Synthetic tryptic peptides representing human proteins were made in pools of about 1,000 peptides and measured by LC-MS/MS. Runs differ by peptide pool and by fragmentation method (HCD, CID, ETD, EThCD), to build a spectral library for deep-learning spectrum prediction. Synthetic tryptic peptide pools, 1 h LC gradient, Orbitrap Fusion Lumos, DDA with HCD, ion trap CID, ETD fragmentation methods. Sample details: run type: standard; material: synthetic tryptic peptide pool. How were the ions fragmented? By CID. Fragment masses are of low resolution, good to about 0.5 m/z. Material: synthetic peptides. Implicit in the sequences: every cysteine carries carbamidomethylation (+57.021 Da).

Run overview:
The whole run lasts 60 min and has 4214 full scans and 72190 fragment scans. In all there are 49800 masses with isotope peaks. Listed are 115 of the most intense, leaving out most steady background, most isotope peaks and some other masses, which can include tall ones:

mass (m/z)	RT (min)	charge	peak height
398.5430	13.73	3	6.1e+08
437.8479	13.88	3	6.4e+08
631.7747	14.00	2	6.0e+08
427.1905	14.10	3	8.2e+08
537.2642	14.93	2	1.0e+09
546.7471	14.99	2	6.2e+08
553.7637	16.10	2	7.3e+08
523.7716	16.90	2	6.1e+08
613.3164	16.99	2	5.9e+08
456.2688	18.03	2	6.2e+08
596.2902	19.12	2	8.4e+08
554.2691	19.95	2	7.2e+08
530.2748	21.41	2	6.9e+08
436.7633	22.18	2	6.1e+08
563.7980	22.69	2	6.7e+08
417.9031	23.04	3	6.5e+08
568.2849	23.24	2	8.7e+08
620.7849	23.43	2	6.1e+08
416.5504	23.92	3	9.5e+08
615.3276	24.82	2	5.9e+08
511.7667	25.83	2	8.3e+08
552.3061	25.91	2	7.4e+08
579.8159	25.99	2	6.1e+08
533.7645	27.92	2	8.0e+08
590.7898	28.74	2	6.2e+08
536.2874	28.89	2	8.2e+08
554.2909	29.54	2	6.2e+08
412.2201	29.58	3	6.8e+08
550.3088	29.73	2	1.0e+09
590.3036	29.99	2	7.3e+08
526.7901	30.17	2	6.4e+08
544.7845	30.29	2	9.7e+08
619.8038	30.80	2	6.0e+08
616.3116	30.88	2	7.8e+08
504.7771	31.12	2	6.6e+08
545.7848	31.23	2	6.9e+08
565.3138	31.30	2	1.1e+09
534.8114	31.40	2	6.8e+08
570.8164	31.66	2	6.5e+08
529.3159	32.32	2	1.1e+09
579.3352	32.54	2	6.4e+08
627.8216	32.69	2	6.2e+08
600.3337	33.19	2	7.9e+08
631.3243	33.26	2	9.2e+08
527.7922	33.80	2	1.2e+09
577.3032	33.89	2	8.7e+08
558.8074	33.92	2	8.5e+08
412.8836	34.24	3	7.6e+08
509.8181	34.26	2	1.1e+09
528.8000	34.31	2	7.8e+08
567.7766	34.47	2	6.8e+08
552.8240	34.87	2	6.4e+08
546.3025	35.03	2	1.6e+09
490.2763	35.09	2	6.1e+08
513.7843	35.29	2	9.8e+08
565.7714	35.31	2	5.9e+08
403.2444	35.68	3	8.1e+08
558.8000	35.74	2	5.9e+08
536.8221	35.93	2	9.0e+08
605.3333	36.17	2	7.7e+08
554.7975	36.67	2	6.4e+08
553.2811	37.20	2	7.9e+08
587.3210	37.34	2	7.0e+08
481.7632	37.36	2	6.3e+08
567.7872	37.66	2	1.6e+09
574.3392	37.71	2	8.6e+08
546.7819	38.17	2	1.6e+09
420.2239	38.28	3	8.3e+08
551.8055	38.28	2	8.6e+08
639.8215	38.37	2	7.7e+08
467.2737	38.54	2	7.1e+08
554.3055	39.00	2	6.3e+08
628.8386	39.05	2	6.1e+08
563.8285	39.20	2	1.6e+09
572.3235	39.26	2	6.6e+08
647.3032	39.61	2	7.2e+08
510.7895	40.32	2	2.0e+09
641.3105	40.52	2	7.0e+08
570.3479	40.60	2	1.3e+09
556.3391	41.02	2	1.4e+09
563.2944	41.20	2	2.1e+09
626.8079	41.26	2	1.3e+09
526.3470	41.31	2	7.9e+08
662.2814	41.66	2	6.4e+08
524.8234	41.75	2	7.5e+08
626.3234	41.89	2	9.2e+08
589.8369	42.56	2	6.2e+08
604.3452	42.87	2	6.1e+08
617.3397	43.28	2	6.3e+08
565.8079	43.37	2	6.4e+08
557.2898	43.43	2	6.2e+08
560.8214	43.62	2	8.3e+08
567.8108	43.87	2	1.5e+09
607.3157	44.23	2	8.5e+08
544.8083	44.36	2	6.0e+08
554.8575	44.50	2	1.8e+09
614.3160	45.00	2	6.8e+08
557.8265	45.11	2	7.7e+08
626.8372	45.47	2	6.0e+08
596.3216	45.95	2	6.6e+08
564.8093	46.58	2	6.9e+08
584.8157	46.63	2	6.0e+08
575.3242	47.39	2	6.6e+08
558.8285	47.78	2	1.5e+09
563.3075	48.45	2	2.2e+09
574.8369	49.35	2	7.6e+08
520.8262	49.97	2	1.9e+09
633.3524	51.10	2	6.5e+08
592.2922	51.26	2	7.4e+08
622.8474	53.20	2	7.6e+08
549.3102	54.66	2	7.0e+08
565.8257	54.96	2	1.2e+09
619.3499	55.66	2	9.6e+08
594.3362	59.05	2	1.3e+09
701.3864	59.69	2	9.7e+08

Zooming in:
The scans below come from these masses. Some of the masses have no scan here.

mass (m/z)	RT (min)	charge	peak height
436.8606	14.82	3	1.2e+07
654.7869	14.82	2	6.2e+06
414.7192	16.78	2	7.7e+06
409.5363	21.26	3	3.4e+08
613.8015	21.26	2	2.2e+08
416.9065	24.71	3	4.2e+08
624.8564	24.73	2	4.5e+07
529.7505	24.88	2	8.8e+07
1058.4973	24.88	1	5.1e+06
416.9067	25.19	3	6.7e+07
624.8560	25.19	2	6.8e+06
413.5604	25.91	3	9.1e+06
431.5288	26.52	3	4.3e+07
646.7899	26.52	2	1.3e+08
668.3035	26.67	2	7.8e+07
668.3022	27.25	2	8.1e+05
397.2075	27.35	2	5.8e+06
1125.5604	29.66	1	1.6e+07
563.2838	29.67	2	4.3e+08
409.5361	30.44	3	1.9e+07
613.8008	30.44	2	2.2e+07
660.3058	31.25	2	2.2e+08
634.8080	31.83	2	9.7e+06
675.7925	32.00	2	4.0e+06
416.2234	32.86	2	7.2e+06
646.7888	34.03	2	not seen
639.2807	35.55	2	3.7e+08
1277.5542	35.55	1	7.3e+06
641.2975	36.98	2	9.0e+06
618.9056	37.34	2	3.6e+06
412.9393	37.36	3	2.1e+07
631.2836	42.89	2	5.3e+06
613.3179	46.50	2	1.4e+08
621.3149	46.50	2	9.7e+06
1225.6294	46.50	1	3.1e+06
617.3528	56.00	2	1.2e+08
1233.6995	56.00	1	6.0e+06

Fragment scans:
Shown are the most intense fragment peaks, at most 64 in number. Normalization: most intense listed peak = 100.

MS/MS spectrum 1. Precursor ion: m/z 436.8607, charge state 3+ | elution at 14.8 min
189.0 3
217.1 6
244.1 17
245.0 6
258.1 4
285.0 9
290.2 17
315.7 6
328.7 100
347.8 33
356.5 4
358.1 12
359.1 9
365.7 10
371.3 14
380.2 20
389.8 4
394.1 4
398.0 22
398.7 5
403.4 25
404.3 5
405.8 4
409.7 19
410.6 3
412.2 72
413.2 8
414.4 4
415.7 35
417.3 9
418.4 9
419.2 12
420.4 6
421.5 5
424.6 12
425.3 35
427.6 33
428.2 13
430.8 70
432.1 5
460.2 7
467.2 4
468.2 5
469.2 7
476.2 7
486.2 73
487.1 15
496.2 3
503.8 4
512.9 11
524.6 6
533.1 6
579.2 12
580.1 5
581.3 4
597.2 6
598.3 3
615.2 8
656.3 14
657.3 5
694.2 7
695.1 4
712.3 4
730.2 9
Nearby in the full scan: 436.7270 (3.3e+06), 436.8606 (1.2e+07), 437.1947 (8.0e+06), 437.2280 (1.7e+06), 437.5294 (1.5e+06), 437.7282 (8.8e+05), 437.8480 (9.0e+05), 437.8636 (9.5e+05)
Labelled peaks: 244.1 (y2 +PK), 358.1 (y3 +N), 486.2 (y4 +Q), 615.2 (y5 +E), 730.2 (y6 +D), 365.7 (y6++), 512.9 (y8++ +FM[Oxidation]), 285.0 (b2 +FH), 432.1 (b3 +F), 579.2 (b4 +M[Oxidation]), 290.2 (b4++), 694.2 (b5 +D), 347.8 (b5++), 412.2 (b6++ +E), 476.2 (b7++ +Q), 533.1 (b8++ +N), 469.2 (y4-NH3), 430.8 (precursor-H2O+++), 487.1 (y4 M+1), 580.1 (b4 M+1), 695.1 (b5 M+1)
Peptide: FHFM[Oxidation]DEQNPK
Reliability: 99%
Other candidates: none close

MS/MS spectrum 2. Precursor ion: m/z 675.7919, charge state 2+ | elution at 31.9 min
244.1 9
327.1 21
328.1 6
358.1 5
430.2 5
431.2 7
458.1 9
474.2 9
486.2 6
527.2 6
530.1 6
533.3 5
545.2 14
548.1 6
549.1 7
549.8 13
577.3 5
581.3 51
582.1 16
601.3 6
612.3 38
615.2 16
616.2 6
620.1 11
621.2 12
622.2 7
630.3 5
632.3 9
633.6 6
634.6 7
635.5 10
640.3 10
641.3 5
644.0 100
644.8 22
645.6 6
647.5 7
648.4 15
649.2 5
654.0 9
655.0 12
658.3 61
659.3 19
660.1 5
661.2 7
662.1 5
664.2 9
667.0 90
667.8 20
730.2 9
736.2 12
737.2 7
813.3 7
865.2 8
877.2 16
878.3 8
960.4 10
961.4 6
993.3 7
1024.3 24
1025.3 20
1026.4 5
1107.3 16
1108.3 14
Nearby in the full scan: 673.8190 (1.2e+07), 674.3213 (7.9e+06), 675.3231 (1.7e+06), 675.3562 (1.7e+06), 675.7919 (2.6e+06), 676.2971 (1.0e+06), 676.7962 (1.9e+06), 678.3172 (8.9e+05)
Compared with scan 1, this peptide measures about 42.01 Da heavier. Recurring here: scan 1's y2, y3, y4, y5 and y6. Shifted by that mass: scan 1's b2 to 327.1, b3 to 474.2, b4 to 621.2, b5 to 736.2.
Labelled peaks: 244.1 (y2 +PK), 358.1 (y3 +N), 486.2 (y4 +Q), 615.2 (y5 +E), 730.2 (y6 +D), 877.2 (y7 +M[Oxidation]), 1024.3 (y8 +F), 581.3 (y9++ +H), 327.1 (b2 +[Acetyl]-FH), 474.2 (b3 +F), 621.2 (b4 +M[Oxidation]), 736.2 (b5 +D), 865.2 (b6 +E), 993.3 (b7 +Q), 1107.3 (b8 +N), 667.0 (precursor-H2O++), 616.2 (y5 M+1), 878.3 (y7 M+1), 1025.3 (y8 M+1), 1108.3 (b8 M+1)
Peptide: [Acetyl]-FHFM[Oxidation]DEQNPK
Reliability: 85%
Other candidates: something else (confidence 15%)

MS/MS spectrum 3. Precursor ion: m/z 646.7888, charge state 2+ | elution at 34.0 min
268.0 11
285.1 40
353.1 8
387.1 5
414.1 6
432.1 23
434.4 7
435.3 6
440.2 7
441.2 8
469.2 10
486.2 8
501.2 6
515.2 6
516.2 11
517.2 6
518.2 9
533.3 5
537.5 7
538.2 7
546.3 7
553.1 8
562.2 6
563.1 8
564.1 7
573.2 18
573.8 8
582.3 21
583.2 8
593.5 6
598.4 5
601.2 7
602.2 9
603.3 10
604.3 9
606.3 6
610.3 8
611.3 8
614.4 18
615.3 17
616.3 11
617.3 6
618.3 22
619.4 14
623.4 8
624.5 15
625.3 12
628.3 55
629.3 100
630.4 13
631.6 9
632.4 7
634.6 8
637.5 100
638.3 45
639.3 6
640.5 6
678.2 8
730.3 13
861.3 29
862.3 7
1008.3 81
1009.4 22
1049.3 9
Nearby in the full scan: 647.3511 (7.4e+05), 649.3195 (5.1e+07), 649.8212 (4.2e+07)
Compared with scan 1, this peptide measures about 16.00 Da lighter. The peaks in common include scan 1's b2, b3, y4 and y6. Moved by the same mass: that scan's b4 to 563.1, b5 to 678.2.
Labelled peaks: 486.2 (y4), 730.3 (y6 +DE), 861.3 (y7 +M), 1008.3 (y8 +F), 573.2 (y9++ +H), 285.1 (b2 +FH), 432.1 (b3 +F), 563.1 (b4 +M), 678.2 (b5 +D), 1049.3 (b8 +EQN), 469.2 (y4-NH3), 414.1 (b3-H2O), 637.5 (precursor-H2O++), 862.3 (y7 M+1), 1009.4 (y8 M+1)
Peptide: FHFMDEQNPK
Reliability: 99%
Other candidates: none close

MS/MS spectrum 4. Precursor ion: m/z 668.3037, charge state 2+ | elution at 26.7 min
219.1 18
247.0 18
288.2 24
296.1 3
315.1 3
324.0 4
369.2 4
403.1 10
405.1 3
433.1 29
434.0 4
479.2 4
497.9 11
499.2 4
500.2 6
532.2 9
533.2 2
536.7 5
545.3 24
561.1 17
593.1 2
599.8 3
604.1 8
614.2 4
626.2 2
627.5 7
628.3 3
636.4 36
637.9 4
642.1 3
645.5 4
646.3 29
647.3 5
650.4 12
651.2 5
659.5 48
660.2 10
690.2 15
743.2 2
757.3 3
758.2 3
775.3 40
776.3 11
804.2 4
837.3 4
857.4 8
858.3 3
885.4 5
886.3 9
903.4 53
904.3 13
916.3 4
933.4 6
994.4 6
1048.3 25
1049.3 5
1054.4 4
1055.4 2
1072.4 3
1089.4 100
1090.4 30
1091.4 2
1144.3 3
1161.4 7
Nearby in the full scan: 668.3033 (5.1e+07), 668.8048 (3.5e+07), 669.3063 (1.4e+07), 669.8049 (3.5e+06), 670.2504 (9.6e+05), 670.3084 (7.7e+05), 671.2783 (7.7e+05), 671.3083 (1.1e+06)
Labelled peaks: 288.2 (y2 +LR), 403.1 (y3 +D), 532.2 (y4 +E), 646.3 (y5 +N), 775.3 (y6 +E), 903.4 (y7 +Q), 1089.4 (y8 +W), 545.3 (y8++), 247.0 (b2 +M[Oxidation]V), 433.1 (b3 +W), 561.1 (b4 +Q), 690.2 (b5 +E), 804.2 (b6 +N), 933.4 (b7 +E), 1048.3 (b8 +D), 1161.4 (b9 +L), 757.3 (y6-H2O), 885.4 (y7-H2O), 886.3 (y7-NH3), 1072.4 (y8-NH3), 916.3 (b7-NH3), 1144.3 (b9-NH3), 219.1 (a2), 405.1 (a3), 659.5 (precursor-H2O++), 434.0 (b3 M+1), 647.3 (y5 M+1), 776.3 (y6 M+1), 904.3 (y7 M+1), 1049.3 (b8 M+1), 1090.4 (y8 M+1)
Peptide: M[Oxidation]VWQENEDLR
Reliability: 99%
Other candidates: none close

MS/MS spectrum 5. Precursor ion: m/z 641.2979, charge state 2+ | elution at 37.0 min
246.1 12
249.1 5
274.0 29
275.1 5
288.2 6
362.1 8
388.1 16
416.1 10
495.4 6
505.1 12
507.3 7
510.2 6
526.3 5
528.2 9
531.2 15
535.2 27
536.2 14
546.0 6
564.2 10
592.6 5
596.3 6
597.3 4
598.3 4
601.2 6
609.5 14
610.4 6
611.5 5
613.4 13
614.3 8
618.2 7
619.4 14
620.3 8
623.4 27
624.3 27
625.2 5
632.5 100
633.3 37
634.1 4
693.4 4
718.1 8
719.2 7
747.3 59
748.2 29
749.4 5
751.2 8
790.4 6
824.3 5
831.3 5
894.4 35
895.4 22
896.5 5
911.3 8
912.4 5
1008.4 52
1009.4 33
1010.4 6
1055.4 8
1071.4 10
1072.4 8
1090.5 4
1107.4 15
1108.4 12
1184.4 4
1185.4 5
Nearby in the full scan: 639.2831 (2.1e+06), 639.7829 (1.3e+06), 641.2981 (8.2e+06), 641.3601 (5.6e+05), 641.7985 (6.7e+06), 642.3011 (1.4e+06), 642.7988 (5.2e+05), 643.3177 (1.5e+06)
Labelled peaks: 288.2 (y2 +IR), 416.1 (y3 +Q), 531.2 (y4 +D), 747.3 (y6 +TD), 894.4 (y7 +F), 1008.4 (y8 +N), 274.0 (b2 +SW), 388.1 (b3 +N), 535.2 (b4 +F), 751.2 (b6 +TD), 1107.4 (b9 +DQI), 618.2 (b5-H2O), 1090.5 (b9-NH3), 246.1 (a2), 507.3 (a4), 632.5 (precursor-H2O++), 748.2 (y6 M+1), 895.4 (y7 M+1), 1009.4 (y8 M+1), 1108.4 (b9 M+1)
Peptide: SWNFTDDQIR
Reliability: 99%
Other candidates: none close

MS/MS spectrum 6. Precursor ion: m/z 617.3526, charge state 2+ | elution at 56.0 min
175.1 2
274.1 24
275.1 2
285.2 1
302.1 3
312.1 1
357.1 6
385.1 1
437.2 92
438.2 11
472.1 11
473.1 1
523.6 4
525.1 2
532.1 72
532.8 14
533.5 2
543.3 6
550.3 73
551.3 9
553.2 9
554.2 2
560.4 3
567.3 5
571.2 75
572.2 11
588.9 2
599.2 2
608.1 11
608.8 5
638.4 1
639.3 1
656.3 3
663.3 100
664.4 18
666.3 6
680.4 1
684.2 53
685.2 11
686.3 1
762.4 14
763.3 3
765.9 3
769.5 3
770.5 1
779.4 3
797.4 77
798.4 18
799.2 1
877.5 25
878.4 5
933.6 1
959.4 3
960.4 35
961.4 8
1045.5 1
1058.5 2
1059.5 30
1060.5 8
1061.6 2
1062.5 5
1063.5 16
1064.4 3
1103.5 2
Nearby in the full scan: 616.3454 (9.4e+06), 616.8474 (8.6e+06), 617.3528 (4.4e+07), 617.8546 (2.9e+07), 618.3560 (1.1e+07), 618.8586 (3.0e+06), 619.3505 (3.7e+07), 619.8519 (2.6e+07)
Labelled peaks: 274.1 (y2 +VR), 437.2 (y3 +Y), 550.3 (y4 +I), 663.3 (y5 +I), 762.4 (y6 +V), 877.5 (y7 +D), 1063.5 (y8 +W), 532.8 (y8++), 357.1 (b3 +GLW), 472.1 (b4 +D), 571.2 (b5 +V), 684.2 (b6 +I), 797.4 (b7 +I), 960.4 (b8 +Y), 1059.5 (b9 +V), 553.2 (b5-H2O), 666.3 (b6-H2O), 779.4 (b7-H2O), 656.3 (a6), 769.5 (a7), 608.1 (precursor-H2O++), 438.2 (y3 M+1), 473.1 (b4 M+1), 551.3 (y4 M+1), 554.2 (b5-H2O M+1), 572.2 (b5 M+1), 664.4 (y5 M+1), 685.2 (b6 M+1), 763.3 (y6 M+1), 798.4 (b7 M+1), 878.4 (y7 M+1), 961.4 (b8 M+1), 1060.5 (b9 M+1), 1064.4 (y8 M+1)
Peptide: GLWDVIIYVR
Reliability: 99%
Other candidates: none close

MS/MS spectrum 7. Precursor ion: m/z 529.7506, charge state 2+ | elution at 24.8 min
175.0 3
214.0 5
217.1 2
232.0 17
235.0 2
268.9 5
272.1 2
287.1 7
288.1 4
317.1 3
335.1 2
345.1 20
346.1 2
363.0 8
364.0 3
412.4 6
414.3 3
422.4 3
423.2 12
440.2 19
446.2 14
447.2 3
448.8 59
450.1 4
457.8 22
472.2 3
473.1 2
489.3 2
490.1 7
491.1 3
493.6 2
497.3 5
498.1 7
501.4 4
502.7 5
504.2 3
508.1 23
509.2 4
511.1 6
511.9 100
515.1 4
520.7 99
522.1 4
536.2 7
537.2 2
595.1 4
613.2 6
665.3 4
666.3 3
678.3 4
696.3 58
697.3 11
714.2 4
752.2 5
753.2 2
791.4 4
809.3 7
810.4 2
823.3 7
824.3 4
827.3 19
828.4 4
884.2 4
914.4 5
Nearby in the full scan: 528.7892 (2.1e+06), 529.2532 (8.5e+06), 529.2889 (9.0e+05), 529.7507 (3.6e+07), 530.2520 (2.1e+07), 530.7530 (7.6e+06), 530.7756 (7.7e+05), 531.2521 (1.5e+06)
Labelled peaks: 175.0 (y1 +R), 446.2 (y4 +TLG), 696.3 (y6 +YS), 914.4 (y8 +SM), 457.8 (y8++), 363.0 (b4), 613.2 (b6 +YS), 714.2 (b7 +T), 884.2 (b9 +LG), 515.1 (y5-H2O), 678.3 (y6-H2O), 448.8 (y8-H2O++), 508.1 (b5-H2O), 595.1 (b6-H2O), 335.1 (a4), 498.1 (a5), 232.0 (b3 or y2), 345.1 (b4-H2O or y3), 827.3 (y7 or b8), 520.7 (precursor-H2O++), 364.0 (b4 M+1), 447.2 (y4 M+1), 509.2 (b5-H2O M+1), 697.3 (y6 M+1)
Peptide: GSSMYSTLGR
Reliability: 99%
Other candidates: none close

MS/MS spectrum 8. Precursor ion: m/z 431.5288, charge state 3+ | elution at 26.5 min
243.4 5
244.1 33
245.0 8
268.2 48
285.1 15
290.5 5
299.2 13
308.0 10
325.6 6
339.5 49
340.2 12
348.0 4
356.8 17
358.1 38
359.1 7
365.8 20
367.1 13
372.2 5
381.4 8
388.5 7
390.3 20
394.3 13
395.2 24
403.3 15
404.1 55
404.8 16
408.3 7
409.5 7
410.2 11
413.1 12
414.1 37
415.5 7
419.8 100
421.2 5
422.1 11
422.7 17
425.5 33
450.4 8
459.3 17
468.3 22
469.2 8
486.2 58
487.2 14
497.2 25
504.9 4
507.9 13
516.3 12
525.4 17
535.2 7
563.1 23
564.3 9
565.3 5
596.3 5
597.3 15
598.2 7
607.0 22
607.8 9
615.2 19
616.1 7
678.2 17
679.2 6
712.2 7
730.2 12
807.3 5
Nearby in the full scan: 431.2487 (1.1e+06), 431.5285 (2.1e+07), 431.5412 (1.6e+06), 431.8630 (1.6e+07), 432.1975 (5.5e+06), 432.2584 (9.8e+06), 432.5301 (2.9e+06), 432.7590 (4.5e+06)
Same neutral mass as scan 3, at another charge, but 8 min earlier. Shared peaks include that scan's b2, b4, b5, y4 and y6.
Labelled peaks: 244.1 (y2 +PK), 358.1 (y3 +N), 486.2 (y4 +Q), 615.2 (y5 +E), 730.2 (y6 +D), 365.8 (y6++), 285.1 (b2 +FH), 563.1 (b4 +FM), 678.2 (b5 +D), 339.5 (b5++), 807.3 (b6 +E), 468.3 (b7++ +Q), 525.4 (b8++ +N), 712.2 (y6-H2O), 414.1 (b3-H2O), 395.2 (b6-H2O++), 459.3 (b7-H2O++), 535.2 (a4), 404.1 (a3 or b6++), 425.5 (precursor-H2O+++), 359.1 (y3 M+1), 487.2 (y4 M+1), 564.3 (b4 M+1), 616.1 (y5 M+1), 679.2 (b5 M+1)
Peptide: FHFMDEQNPK
Reliability: 99%
Other candidates: none close

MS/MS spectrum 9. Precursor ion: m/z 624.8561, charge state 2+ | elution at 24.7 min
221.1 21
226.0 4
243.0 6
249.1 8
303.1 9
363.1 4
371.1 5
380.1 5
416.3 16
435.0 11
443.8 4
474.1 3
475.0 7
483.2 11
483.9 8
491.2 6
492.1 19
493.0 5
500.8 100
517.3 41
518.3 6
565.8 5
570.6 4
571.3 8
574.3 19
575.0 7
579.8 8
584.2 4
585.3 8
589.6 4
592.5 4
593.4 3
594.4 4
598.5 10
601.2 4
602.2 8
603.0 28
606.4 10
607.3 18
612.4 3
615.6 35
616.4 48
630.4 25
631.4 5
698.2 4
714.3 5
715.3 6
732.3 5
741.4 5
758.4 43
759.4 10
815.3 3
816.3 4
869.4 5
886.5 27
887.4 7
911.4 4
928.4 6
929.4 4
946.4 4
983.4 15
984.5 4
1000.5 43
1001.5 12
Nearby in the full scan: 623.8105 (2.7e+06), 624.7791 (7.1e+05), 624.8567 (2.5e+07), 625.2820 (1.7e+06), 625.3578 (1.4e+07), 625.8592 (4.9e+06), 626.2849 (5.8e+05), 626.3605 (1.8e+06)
Labelled peaks: 303.1 (y2 +KR), 416.3 (y3 +L), 517.3 (y4 +T), 630.4 (y5 +L), 758.4 (y6 +Q), 886.5 (y7 +Q), 443.8 (y7++), 1000.5 (y8 +N), 500.8 (y8++), 574.3 (y9++ +F), 249.1 (b2 +TF), 363.1 (b3 +N), 491.2 (b4 +Q), 732.3 (b6 +QL), 946.4 (b8 +TL), 612.4 (y5-H2O), 741.4 (y6-NH3), 869.4 (y7-NH3), 983.4 (y8-NH3), 474.1 (b4-NH3), 601.2 (b5-H2O), 602.2 (b5-NH3), 714.3 (b6-H2O), 715.3 (b6-NH3), 815.3 (b7-H2O), 816.3 (b7-NH3), 928.4 (b8-H2O), 221.1 (a2), 615.6 (precursor-H2O++), 518.3 (y4 M+1), 631.4 (y5 M+1), 759.4 (y6 M+1), 887.4 (y7 M+1), 984.5 (y8-NH3 M+1), 1001.5 (y8 M+1)
Peptide: TFNQQLTLKR
Reliability: 99%
Other candidates: none close

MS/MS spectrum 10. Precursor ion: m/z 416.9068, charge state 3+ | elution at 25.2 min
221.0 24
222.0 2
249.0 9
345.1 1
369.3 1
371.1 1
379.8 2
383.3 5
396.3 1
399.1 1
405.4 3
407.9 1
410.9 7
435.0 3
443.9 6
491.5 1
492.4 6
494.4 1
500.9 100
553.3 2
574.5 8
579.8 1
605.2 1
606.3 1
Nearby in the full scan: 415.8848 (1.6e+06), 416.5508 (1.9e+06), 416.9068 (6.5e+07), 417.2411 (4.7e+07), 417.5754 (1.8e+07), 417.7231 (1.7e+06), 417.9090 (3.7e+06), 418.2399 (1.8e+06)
Same neutral mass as scan 9, at another charge and at about the same time. Recurring here: scan 9's b2, y7++, y8++ and y9++.
Labelled peaks: 379.8 (y6++), 443.9 (y7++ +Q), 500.9 (y8++ +N), 574.5 (y9++ +F), 383.3 (y9+++), 249.0 (b2 +TF), 435.0 (y7-H2O++), 221.0 (a2), 410.9 (precursor-H2O+++)
Peptide: TFNQQLTLKR
Reliability: 90%
Other candidates: none close

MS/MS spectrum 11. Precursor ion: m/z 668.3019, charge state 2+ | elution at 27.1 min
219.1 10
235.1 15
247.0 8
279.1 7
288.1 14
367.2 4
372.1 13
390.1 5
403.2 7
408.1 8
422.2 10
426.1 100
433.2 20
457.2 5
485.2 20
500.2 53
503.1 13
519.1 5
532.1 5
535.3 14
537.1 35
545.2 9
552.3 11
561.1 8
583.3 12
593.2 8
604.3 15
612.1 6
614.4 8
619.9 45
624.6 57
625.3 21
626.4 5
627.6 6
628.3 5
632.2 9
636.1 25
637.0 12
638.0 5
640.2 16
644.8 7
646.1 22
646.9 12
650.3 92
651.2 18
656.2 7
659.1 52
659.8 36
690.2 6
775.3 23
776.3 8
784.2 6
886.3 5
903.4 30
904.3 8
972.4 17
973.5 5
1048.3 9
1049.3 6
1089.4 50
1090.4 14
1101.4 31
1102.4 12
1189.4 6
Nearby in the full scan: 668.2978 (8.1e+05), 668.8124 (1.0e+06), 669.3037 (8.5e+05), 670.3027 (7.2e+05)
Same precursor as scan 4 and at about the same time. Shared peaks include that scan's y2, y3, y4, y5, y6, y7, y8 and y8++.
Labelled peaks: 288.1 (y2 +LR), 403.2 (y3 +D), 532.1 (y4 +E), 646.1 (y5 +N), 775.3 (y6 +E), 903.4 (y7 +Q), 1089.4 (y8 +W), 545.2 (y8++), 247.0 (b2 +M[Oxidation]V), 433.2 (b3 +W), 561.1 (b4 +Q), 690.2 (b5 +E), 1048.3 (b8 +NED), 628.3 (y5-H2O), 886.3 (y7-NH3), 219.1 (a2), 659.1 (precursor-H2O++), 646.9 (y5 M+1), 904.3 (y7 M+1), 1049.3 (b8 M+1), 1090.4 (y8 M+1)
Peptide: M[Oxidation]VWQENEDLR
Reliability: 99%
Other candidates: none close

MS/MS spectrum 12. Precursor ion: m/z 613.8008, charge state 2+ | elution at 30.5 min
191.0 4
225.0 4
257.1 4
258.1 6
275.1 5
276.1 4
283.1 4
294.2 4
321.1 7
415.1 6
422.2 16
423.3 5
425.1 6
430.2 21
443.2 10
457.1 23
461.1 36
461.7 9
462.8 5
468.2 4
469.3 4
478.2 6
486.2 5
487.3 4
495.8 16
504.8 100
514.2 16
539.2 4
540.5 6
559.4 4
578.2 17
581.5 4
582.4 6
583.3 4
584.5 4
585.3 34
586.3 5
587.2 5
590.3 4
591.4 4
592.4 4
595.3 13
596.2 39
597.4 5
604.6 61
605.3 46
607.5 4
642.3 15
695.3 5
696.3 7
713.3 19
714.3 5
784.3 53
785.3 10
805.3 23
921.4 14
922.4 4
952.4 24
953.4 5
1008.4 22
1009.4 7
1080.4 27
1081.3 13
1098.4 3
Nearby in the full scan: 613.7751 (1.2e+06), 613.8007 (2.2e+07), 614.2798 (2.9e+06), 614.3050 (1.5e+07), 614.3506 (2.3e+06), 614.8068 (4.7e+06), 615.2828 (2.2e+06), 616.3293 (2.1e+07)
Labelled peaks: 275.1 (y2 +QK), 422.2 (y3 +F), 585.3 (y4 +Y), 713.3 (y5 +Q), 784.3 (y6 +A), 921.4 (y7 +H), 461.1 (y7++), 1008.4 (y8 +S), 504.8 (y8++), 578.2 (y9++ +F), 443.2 (b4), 514.2 (b5 +A), 642.3 (b6 +Q), 805.3 (b7 +Y), 952.4 (b8 +F), 1080.4 (b9 +Q), 257.1 (y2-H2O), 695.3 (y5-H2O), 696.3 (y5-NH3), 495.8 (y8-H2O++), 425.1 (b4-H2O), 191.0 (a2), 415.1 (a4), 486.2 (a5), 604.6 (precursor-H2O++), 423.3 (y3 M+1), 586.3 (y4 M+1), 714.3 (y5 M+1), 785.3 (y6 M+1), 922.4 (y7 M+1), 953.4 (b8 M+1), 1009.4 (y8 M+1), 1081.3 (b9 M+1)
Peptide: AFSHAQYFQK
Reliability: 99%
Other candidates: none close

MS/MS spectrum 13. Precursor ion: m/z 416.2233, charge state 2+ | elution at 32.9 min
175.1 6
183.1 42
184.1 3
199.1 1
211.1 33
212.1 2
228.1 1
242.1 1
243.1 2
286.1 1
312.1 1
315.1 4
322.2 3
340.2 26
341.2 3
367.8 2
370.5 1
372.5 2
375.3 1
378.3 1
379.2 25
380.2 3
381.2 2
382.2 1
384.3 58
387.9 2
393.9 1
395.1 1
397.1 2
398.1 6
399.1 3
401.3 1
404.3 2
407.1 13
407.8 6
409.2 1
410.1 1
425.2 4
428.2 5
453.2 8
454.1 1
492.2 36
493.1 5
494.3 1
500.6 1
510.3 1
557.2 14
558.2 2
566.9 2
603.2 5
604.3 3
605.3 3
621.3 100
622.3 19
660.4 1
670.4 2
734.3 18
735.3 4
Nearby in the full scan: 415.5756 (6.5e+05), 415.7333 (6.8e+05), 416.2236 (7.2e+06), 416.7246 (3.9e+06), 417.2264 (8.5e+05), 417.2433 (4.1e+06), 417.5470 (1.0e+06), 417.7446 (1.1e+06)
Labelled peaks: 175.1 (y1 +R), 379.2 (y3 +GM[Oxidation]), 492.2 (y4 +I), 621.3 (y5 +E), 734.3 (y6 +L), 367.8 (y6++), 211.1 (b2 +PL), 340.2 (b3 +E), 453.2 (b4 +I), 603.2 (y5-H2O), 183.1 (a2), 407.1 (precursor-H2O++), 380.2 (y3 M+1), 454.1 (b4 M+1), 493.1 (y4 M+1), 622.3 (y5 M+1), 735.3 (y6 M+1)
Peptide: PLEIGM[Oxidation]R
Reliability: 99%
Other candidates: none close

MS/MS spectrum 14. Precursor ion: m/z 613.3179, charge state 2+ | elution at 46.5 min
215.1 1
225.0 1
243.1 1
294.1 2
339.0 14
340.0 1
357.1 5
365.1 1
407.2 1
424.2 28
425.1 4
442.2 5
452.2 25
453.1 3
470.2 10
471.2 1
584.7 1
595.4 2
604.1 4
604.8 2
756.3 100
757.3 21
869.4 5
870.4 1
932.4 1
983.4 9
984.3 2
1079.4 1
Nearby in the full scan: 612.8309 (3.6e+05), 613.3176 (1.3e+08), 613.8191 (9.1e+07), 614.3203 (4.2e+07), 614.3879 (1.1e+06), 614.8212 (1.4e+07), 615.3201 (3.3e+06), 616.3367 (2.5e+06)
Labelled peaks: 294.1 (y2 +FK), 365.1 (y3 +A), 756.3 (y6 +PYM), 869.4 (y7 +I), 983.4 (y8 +N), 243.1 (b2 +EL), 357.1 (b3 +N), 470.2 (b4 +I), 932.4 (b8), 225.0 (b2-H2O), 339.0 (b3-H2O), 452.2 (b4-H2O), 442.2 (a4), 604.1 (precursor-H2O++), 471.2 (b4 M+1), 757.3 (y6 M+1), 870.4 (y7 M+1), 984.3 (y8 M+1)
Peptide: ELNIPYMAFK
Reliability: 99%
Other candidates: none close

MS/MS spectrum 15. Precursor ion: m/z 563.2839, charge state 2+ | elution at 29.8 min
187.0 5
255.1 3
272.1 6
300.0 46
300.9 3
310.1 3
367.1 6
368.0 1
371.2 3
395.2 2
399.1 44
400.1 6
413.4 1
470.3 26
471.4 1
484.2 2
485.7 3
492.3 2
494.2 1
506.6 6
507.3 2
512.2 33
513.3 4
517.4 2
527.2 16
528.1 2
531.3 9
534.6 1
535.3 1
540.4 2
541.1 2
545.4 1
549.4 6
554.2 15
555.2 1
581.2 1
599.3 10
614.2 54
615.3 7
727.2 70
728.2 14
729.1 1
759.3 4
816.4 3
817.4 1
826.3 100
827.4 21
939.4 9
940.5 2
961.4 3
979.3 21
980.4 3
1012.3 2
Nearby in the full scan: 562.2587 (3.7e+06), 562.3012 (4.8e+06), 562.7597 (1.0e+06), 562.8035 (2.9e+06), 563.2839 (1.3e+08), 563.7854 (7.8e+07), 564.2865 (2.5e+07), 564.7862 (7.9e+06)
Labelled peaks: 310.1 (y2 +YK), 367.1 (y3 +G), 527.2 (y4 +C), 614.2 (y5 +S), 727.2 (y6 +I), 826.3 (y7 +V), 939.4 (y8 +I), 470.3 (y8++), 187.0 (b2 +DA), 300.0 (b3 +I), 399.1 (b4 +V), 512.2 (b5 +I), 599.3 (b6 +S), 759.3 (b7 +C), 816.4 (b8 +G), 979.3 (b9 +Y), 494.2 (b5-H2O), 581.2 (b6-H2O), 961.4 (b9-H2O), 272.1 (a3), 371.2 (a4), 484.2 (a5), 554.2 (precursor-H2O++), 368.0 (y3 M+1), 400.1 (b4 M+1), 513.3 (b5 M+1), 528.1 (y4 M+1), 615.3 (y5 M+1), 728.2 (y6 M+1), 817.4 (b8 M+1), 827.4 (y7 M+1), 940.5 (y8 M+1), 980.4 (b9 M+1)
Peptide: DAIVISCGYK
Reliability: 99%
Other candidates: none close

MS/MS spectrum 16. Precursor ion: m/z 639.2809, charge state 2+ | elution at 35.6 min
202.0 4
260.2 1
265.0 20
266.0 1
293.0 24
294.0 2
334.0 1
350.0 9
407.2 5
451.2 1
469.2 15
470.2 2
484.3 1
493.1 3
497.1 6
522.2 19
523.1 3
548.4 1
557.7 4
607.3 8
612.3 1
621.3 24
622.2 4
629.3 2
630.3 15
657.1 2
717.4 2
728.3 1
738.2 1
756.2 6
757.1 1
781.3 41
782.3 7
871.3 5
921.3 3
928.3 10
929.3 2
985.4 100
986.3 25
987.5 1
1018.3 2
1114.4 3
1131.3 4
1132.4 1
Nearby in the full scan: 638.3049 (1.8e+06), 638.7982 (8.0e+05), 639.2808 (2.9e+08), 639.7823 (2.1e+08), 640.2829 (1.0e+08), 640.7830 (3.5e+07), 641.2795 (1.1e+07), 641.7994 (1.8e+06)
Labelled peaks: 260.2 (y2 +LK), 407.2 (y3 +M[Oxidation]), 522.2 (y4 +D), 621.3 (y5 +V), 781.3 (y6 +C), 928.3 (y7 +F), 985.4 (y8 +G), 493.1 (y8++), 1114.4 (y9 +E), 557.7 (y9++), 293.0 (b2 +YE), 350.0 (b3 +G), 497.1 (b4 +F), 657.1 (b5 +C), 756.2 (b6 +V), 871.3 (b7 +D), 1018.3 (b8 +M[Oxidation]), 1131.3 (b9 +L), 738.2 (b6-H2O), 265.0 (a2), 469.2 (a4), 630.3 (precursor-H2O++), 523.1 (y4 M+1), 622.2 (y5 M+1), 757.1 (b6 M+1), 782.3 (y6 M+1), 929.3 (y7 M+1), 986.3 (y8 M+1), 1132.4 (b9 M+1)
Peptide: YEGFCVDM[Oxidation]LK
Reliability: 99%
Other candidates: none close

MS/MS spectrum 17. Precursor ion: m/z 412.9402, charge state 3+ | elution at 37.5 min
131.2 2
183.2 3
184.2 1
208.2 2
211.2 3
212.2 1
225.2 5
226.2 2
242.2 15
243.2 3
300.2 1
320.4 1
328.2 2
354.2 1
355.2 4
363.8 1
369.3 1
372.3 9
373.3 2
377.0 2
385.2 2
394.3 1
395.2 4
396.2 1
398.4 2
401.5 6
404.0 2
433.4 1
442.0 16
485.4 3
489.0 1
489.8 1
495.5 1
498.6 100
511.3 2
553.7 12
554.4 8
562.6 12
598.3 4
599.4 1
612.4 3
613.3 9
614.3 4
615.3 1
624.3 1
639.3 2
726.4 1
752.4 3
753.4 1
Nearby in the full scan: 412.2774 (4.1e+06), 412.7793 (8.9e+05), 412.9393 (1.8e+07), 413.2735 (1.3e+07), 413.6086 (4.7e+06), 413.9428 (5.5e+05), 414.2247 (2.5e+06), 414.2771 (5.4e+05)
Labelled peaks: 372.3 (y3 +PKK), 485.4 (y4 +L), 598.3 (y5 +L), 442.0 (y8++ +GVQ), 498.6 (y9++ +L), 562.6 (y10++ +Q), 242.2 (b2 +LQ), 511.3 (b5 +LGV), 639.3 (b6 +Q), 752.4 (b7 +L), 225.2 (b2-NH3), 395.2 (b4-NH3), 373.3 (y3 M+1), 396.2 (b4-NH3 M+1), 599.4 (y5 M+1), 753.4 (b7 M+1)
Peptide: LQLGVQLLPKK
Reliability: 99%
Other candidates: none close

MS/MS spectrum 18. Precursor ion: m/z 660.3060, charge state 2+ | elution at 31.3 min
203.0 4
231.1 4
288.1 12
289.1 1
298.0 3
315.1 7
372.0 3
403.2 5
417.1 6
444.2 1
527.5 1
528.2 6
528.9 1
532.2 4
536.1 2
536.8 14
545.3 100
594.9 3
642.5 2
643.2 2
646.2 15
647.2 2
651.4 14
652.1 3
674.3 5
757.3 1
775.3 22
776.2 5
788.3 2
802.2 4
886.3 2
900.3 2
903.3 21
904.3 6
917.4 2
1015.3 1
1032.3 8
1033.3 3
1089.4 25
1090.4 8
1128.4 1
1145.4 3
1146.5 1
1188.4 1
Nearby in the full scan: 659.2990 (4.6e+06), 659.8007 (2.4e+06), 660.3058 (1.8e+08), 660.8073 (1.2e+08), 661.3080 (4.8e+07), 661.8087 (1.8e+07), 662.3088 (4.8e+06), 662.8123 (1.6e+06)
Relative to scan 11, the neutral mass is about 15.99 Da lighter. Shared peaks include that scan's y2, y3, y4, y5, y6, y7 and y8. Moved by the same mass: that scan's b2 to 231.1, b3 to 417.1, b5 to 674.3, b8 to 1032.3.
Labelled peaks: 288.1 (y2 +LR), 403.2 (y3 +D), 532.2 (y4 +E), 646.2 (y5 +N), 775.3 (y6 +E), 903.3 (y7 +Q), 1089.4 (y8 +W), 594.9 (y9++ +V), 231.1 (b2 +MV), 417.1 (b3 +W), 674.3 (b5 +QE), 788.3 (b6 +N), 917.4 (b7 +E), 1032.3 (b8 +D), 1145.4 (b9 +L), 757.3 (y6-H2O), 886.3 (y7-NH3), 528.2 (b4-NH3), 900.3 (b7-NH3), 1015.3 (b8-NH3), 1128.4 (b9-NH3), 203.0 (a2), 545.3 (y8++ or b4), 651.4 (precursor-H2O++), 647.2 (y5 M+1), 776.2 (y6 M+1), 904.3 (y7 M+1), 1033.3 (b8 M+1), 1090.4 (y8 M+1), 1146.5 (b9 M+1)
Peptide: MVWQENEDLR
Reliability: 99%
Other candidates: none close

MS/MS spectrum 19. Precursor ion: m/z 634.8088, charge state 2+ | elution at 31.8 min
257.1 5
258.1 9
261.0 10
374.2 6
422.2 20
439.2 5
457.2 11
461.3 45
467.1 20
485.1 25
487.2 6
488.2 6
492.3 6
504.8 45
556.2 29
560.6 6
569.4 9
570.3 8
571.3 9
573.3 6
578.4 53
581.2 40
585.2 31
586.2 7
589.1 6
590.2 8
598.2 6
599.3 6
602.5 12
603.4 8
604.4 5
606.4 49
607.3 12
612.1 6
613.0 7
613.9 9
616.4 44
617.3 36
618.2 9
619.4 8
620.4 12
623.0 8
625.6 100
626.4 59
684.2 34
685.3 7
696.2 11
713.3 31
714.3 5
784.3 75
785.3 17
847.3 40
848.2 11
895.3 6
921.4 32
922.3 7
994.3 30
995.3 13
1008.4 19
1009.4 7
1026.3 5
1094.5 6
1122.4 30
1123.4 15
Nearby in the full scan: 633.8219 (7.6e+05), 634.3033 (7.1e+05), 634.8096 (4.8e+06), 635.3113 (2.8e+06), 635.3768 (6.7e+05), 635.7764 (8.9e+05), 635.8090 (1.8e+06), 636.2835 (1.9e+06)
Against scan 12, the neutral mass is about 42.02 Da heavier. Recurring here: scan 12's y4, y5, y6, y7, y7++, y8, y8++ and y9++. Shifted by that mass: that scan's b4 to 485.1, b5 to 556.2, b6 to 684.2, b7 to 847.3, b8 to 994.3.
Labelled peaks: 422.2 (y3 +FQK), 585.2 (y4 +Y), 713.3 (y5 +Q), 784.3 (y6 +A), 921.4 (y7 +H), 461.3 (y7++), 1008.4 (y8 +S), 504.8 (y8++), 578.4 (y9++ +F), 261.0 (b2 +[Acetyl]-AF), 485.1 (b4 +SH), 556.2 (b5 +A), 684.2 (b6 +Q), 847.3 (b7 +Y), 994.3 (b8 +F), 1122.4 (b9 +Q), 257.1 (y2-H2O), 258.1 (y2-NH3), 696.2 (y5-NH3), 569.4 (y9-H2O++), 467.1 (b4-H2O), 457.2 (a4), 1094.5 (a9), 625.6 (precursor-H2O++), 586.2 (y4 M+1), 685.3 (b6 M+1), 714.3 (y5 M+1), 785.3 (y6 M+1), 848.2 (b7 M+1), 922.3 (y7 M+1), 995.3 (b8 M+1), 1009.4 (y8 M+1), 1123.4 (b9 M+1)
Peptide: [Acetyl]-AFSHAQYFQK
Reliability: 85%
Other candidates: something else (confidence 15%)

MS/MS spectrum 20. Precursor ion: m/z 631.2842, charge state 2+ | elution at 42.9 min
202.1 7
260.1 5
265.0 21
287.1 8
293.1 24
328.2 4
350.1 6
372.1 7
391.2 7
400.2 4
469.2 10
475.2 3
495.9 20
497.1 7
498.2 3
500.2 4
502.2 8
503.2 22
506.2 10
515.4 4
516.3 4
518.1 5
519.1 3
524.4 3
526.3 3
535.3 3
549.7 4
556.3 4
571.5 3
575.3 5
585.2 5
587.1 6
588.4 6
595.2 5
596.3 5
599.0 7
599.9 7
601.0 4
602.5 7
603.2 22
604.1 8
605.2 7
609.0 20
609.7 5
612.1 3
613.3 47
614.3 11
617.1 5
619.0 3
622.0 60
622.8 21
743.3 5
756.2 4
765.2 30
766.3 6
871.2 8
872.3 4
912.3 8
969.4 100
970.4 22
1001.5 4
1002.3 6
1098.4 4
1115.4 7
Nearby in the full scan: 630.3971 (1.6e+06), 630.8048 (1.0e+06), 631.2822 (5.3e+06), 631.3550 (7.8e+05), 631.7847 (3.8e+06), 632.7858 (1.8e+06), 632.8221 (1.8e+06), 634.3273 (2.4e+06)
Compared with scan 16, the neutral mass is about 15.99 Da lighter. The peaks in common include that scan's b2, b3, b4, b6, b7 and y2. Moved by the same mass: that scan's b8 to 1002.3, b9 to 1115.4, y3 to 391.2, y4 to 506.2, y6 to 765.2.
Labelled peaks: 260.1 (y2 +LK), 391.2 (y3 +M), 506.2 (y4 +D), 765.2 (y6 +CV), 912.3 (y7 +F), 969.4 (y8 +G), 1098.4 (y9 +E), 549.7 (y9++), 293.1 (b2 +YE), 350.1 (b3 +G), 497.1 (b4 +F), 756.2 (b6 +CV), 871.2 (b7 +D), 1002.3 (b8 +M), 1115.4 (b9 +L), 265.0 (a2), 469.2 (a4), 622.0 (precursor-H2O++), 766.3 (y6 M+1), 872.3 (b7 M+1), 970.4 (y8 M+1)
Peptide: YEGFCVDMLK
Reliability: 99%
Other candidates: none close

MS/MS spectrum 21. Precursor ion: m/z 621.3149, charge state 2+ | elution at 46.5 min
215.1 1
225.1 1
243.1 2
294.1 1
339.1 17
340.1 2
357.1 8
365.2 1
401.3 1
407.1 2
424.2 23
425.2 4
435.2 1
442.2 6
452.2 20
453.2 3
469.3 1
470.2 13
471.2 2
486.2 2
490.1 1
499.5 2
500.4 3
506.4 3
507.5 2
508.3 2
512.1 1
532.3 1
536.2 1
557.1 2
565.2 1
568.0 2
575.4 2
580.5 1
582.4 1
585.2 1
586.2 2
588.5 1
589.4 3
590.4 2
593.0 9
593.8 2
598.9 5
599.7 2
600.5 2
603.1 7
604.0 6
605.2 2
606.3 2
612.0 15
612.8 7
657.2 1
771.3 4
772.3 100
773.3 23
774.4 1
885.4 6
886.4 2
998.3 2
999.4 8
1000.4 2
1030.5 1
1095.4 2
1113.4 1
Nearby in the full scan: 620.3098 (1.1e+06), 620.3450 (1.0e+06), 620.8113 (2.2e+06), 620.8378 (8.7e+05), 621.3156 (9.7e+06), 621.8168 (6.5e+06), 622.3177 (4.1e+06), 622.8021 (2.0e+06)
Compared with scan 14, this peptide measures about 15.99 Da heavier. The peaks in common include that scan's b3 and b4. Shifted by that mass: that scan's y6 to 772.3, y7 to 885.4, y8 to 999.4.
Labelled peaks: 772.3 (y6), 885.4 (y7 +I), 999.4 (y8 +N), 500.4 (y8++), 357.1 (b3 +ELN), 470.2 (b4 +I), 1095.4 (b9), 339.1 (b3-H2O), 452.2 (b4-H2O), 442.2 (a4), 612.0 (precursor-H2O++), 471.2 (b4 M+1), 773.3 (y6 M+1), 886.4 (y7 M+1), 1000.4 (y8 M+1)
Peptide: ELNIPYM[Oxidation]AFK
Reliability: 99%
Other candidates: none close

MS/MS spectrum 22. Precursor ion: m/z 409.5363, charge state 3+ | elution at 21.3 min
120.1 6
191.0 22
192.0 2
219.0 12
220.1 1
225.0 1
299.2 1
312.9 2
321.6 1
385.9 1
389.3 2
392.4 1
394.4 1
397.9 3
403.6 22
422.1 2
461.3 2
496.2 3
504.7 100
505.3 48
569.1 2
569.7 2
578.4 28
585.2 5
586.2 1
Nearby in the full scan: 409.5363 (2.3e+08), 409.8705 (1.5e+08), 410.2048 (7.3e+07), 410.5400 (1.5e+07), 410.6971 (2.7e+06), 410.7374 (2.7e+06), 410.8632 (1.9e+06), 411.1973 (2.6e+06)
Same neutral mass as scan 12, at another charge, but 9 min earlier. Recurring here: scan 12's y4, y8++ and y9++.
Labelled peaks: 585.2 (y4), 504.7 (y8++), 578.4 (y9++ +F), 219.0 (b2 +AF), 191.0 (a2), 120.1 (immonium F), 586.2 (y4 M+1)
Peptide: AFSHAQYFQK
Reliability: 99%
Other candidates: none close

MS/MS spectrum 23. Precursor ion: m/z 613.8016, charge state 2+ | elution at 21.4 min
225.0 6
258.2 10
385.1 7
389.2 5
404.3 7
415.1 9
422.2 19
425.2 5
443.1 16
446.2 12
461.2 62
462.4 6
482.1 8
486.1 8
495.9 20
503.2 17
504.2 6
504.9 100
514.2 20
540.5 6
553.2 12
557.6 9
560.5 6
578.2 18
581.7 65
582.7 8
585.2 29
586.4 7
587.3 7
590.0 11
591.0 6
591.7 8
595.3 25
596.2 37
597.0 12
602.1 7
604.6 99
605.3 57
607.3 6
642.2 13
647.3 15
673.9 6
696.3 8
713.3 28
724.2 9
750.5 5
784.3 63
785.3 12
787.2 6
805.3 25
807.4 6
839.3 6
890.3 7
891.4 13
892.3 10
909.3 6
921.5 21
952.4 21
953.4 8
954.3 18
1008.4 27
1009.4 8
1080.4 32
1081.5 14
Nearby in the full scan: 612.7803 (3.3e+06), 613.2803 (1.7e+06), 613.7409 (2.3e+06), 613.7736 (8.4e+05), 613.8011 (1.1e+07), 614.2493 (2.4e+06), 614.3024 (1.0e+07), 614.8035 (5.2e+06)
The same neutral mass as scan 22, at another charge and at about the same time. The peaks in common include that scan's y4, y8++ and y9++.
Labelled peaks: 422.2 (y3 +FQK), 585.2 (y4 +Y), 713.3 (y5 +Q), 784.3 (y6 +A), 921.5 (y7 +H), 461.2 (y7++), 1008.4 (y8 +S), 504.9 (y8++), 578.2 (y9++ +F), 443.1 (b4), 514.2 (b5 +A), 642.2 (b6 +Q), 805.3 (b7 +Y), 952.4 (b8 +F), 1080.4 (b9 +Q), 404.3 (y3-H2O), 696.3 (y5-NH3), 495.9 (y8-H2O++), 425.2 (b4-H2O), 787.2 (b7-H2O), 415.1 (a4), 486.1 (a5), 604.6 (precursor-H2O++), 586.4 (y4 M+1), 785.3 (y6 M+1), 953.4 (b8 M+1), 1009.4 (y8 M+1), 1081.5 (b9 M+1)
Peptide: AFSHAQYFQK
Reliability: 99%
Other candidates: none close

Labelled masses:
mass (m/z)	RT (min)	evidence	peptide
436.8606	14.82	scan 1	FHFM[Oxidation]DEQNPK
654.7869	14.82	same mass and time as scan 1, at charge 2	FHFM[Oxidation]DEQNPK
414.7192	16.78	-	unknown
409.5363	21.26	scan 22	AFSHAQYFQK
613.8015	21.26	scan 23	AFSHAQYFQK
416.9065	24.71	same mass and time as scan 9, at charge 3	TFNQQLTLKR
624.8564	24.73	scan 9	TFNQQLTLKR
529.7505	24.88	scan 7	GSSMYSTLGR
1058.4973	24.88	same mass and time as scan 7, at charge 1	GSSMYSTLGR
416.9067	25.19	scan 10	TFNQQLTLKR
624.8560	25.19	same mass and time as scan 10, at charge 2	TFNQQLTLKR
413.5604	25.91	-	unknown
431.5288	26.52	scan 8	FHFMDEQNPK
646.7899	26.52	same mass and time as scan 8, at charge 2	FHFMDEQNPK
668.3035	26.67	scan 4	M[Oxidation]VWQENEDLR
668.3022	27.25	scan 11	M[Oxidation]VWQENEDLR
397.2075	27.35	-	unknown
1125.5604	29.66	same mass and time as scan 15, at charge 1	DAIVISCGYK
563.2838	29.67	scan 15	DAIVISCGYK
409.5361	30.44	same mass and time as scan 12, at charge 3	AFSHAQYFQK
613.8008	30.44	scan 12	AFSHAQYFQK
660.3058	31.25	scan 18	MVWQENEDLR
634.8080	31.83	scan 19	[Acetyl]-AFSHAQYFQK
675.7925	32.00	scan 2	[Acetyl]-FHFM[Oxidation]DEQNPK
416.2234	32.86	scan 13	PLEIGM[Oxidation]R
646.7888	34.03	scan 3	FHFMDEQNPK
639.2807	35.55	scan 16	YEGFCVDM[Oxidation]LK
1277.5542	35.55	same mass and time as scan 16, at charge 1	YEGFCVDM[Oxidation]LK
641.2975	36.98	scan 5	SWNFTDDQIR
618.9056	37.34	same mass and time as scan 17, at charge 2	LQLGVQLLPKK
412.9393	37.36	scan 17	LQLGVQLLPKK
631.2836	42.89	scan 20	YEGFCVDMLK
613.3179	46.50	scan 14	ELNIPYMAFK
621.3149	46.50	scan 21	ELNIPYM[Oxidation]AFK
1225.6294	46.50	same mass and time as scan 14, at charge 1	ELNIPYMAFK
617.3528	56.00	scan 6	GLWDVIIYVR
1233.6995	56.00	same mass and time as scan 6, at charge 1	GLWDVIIYVR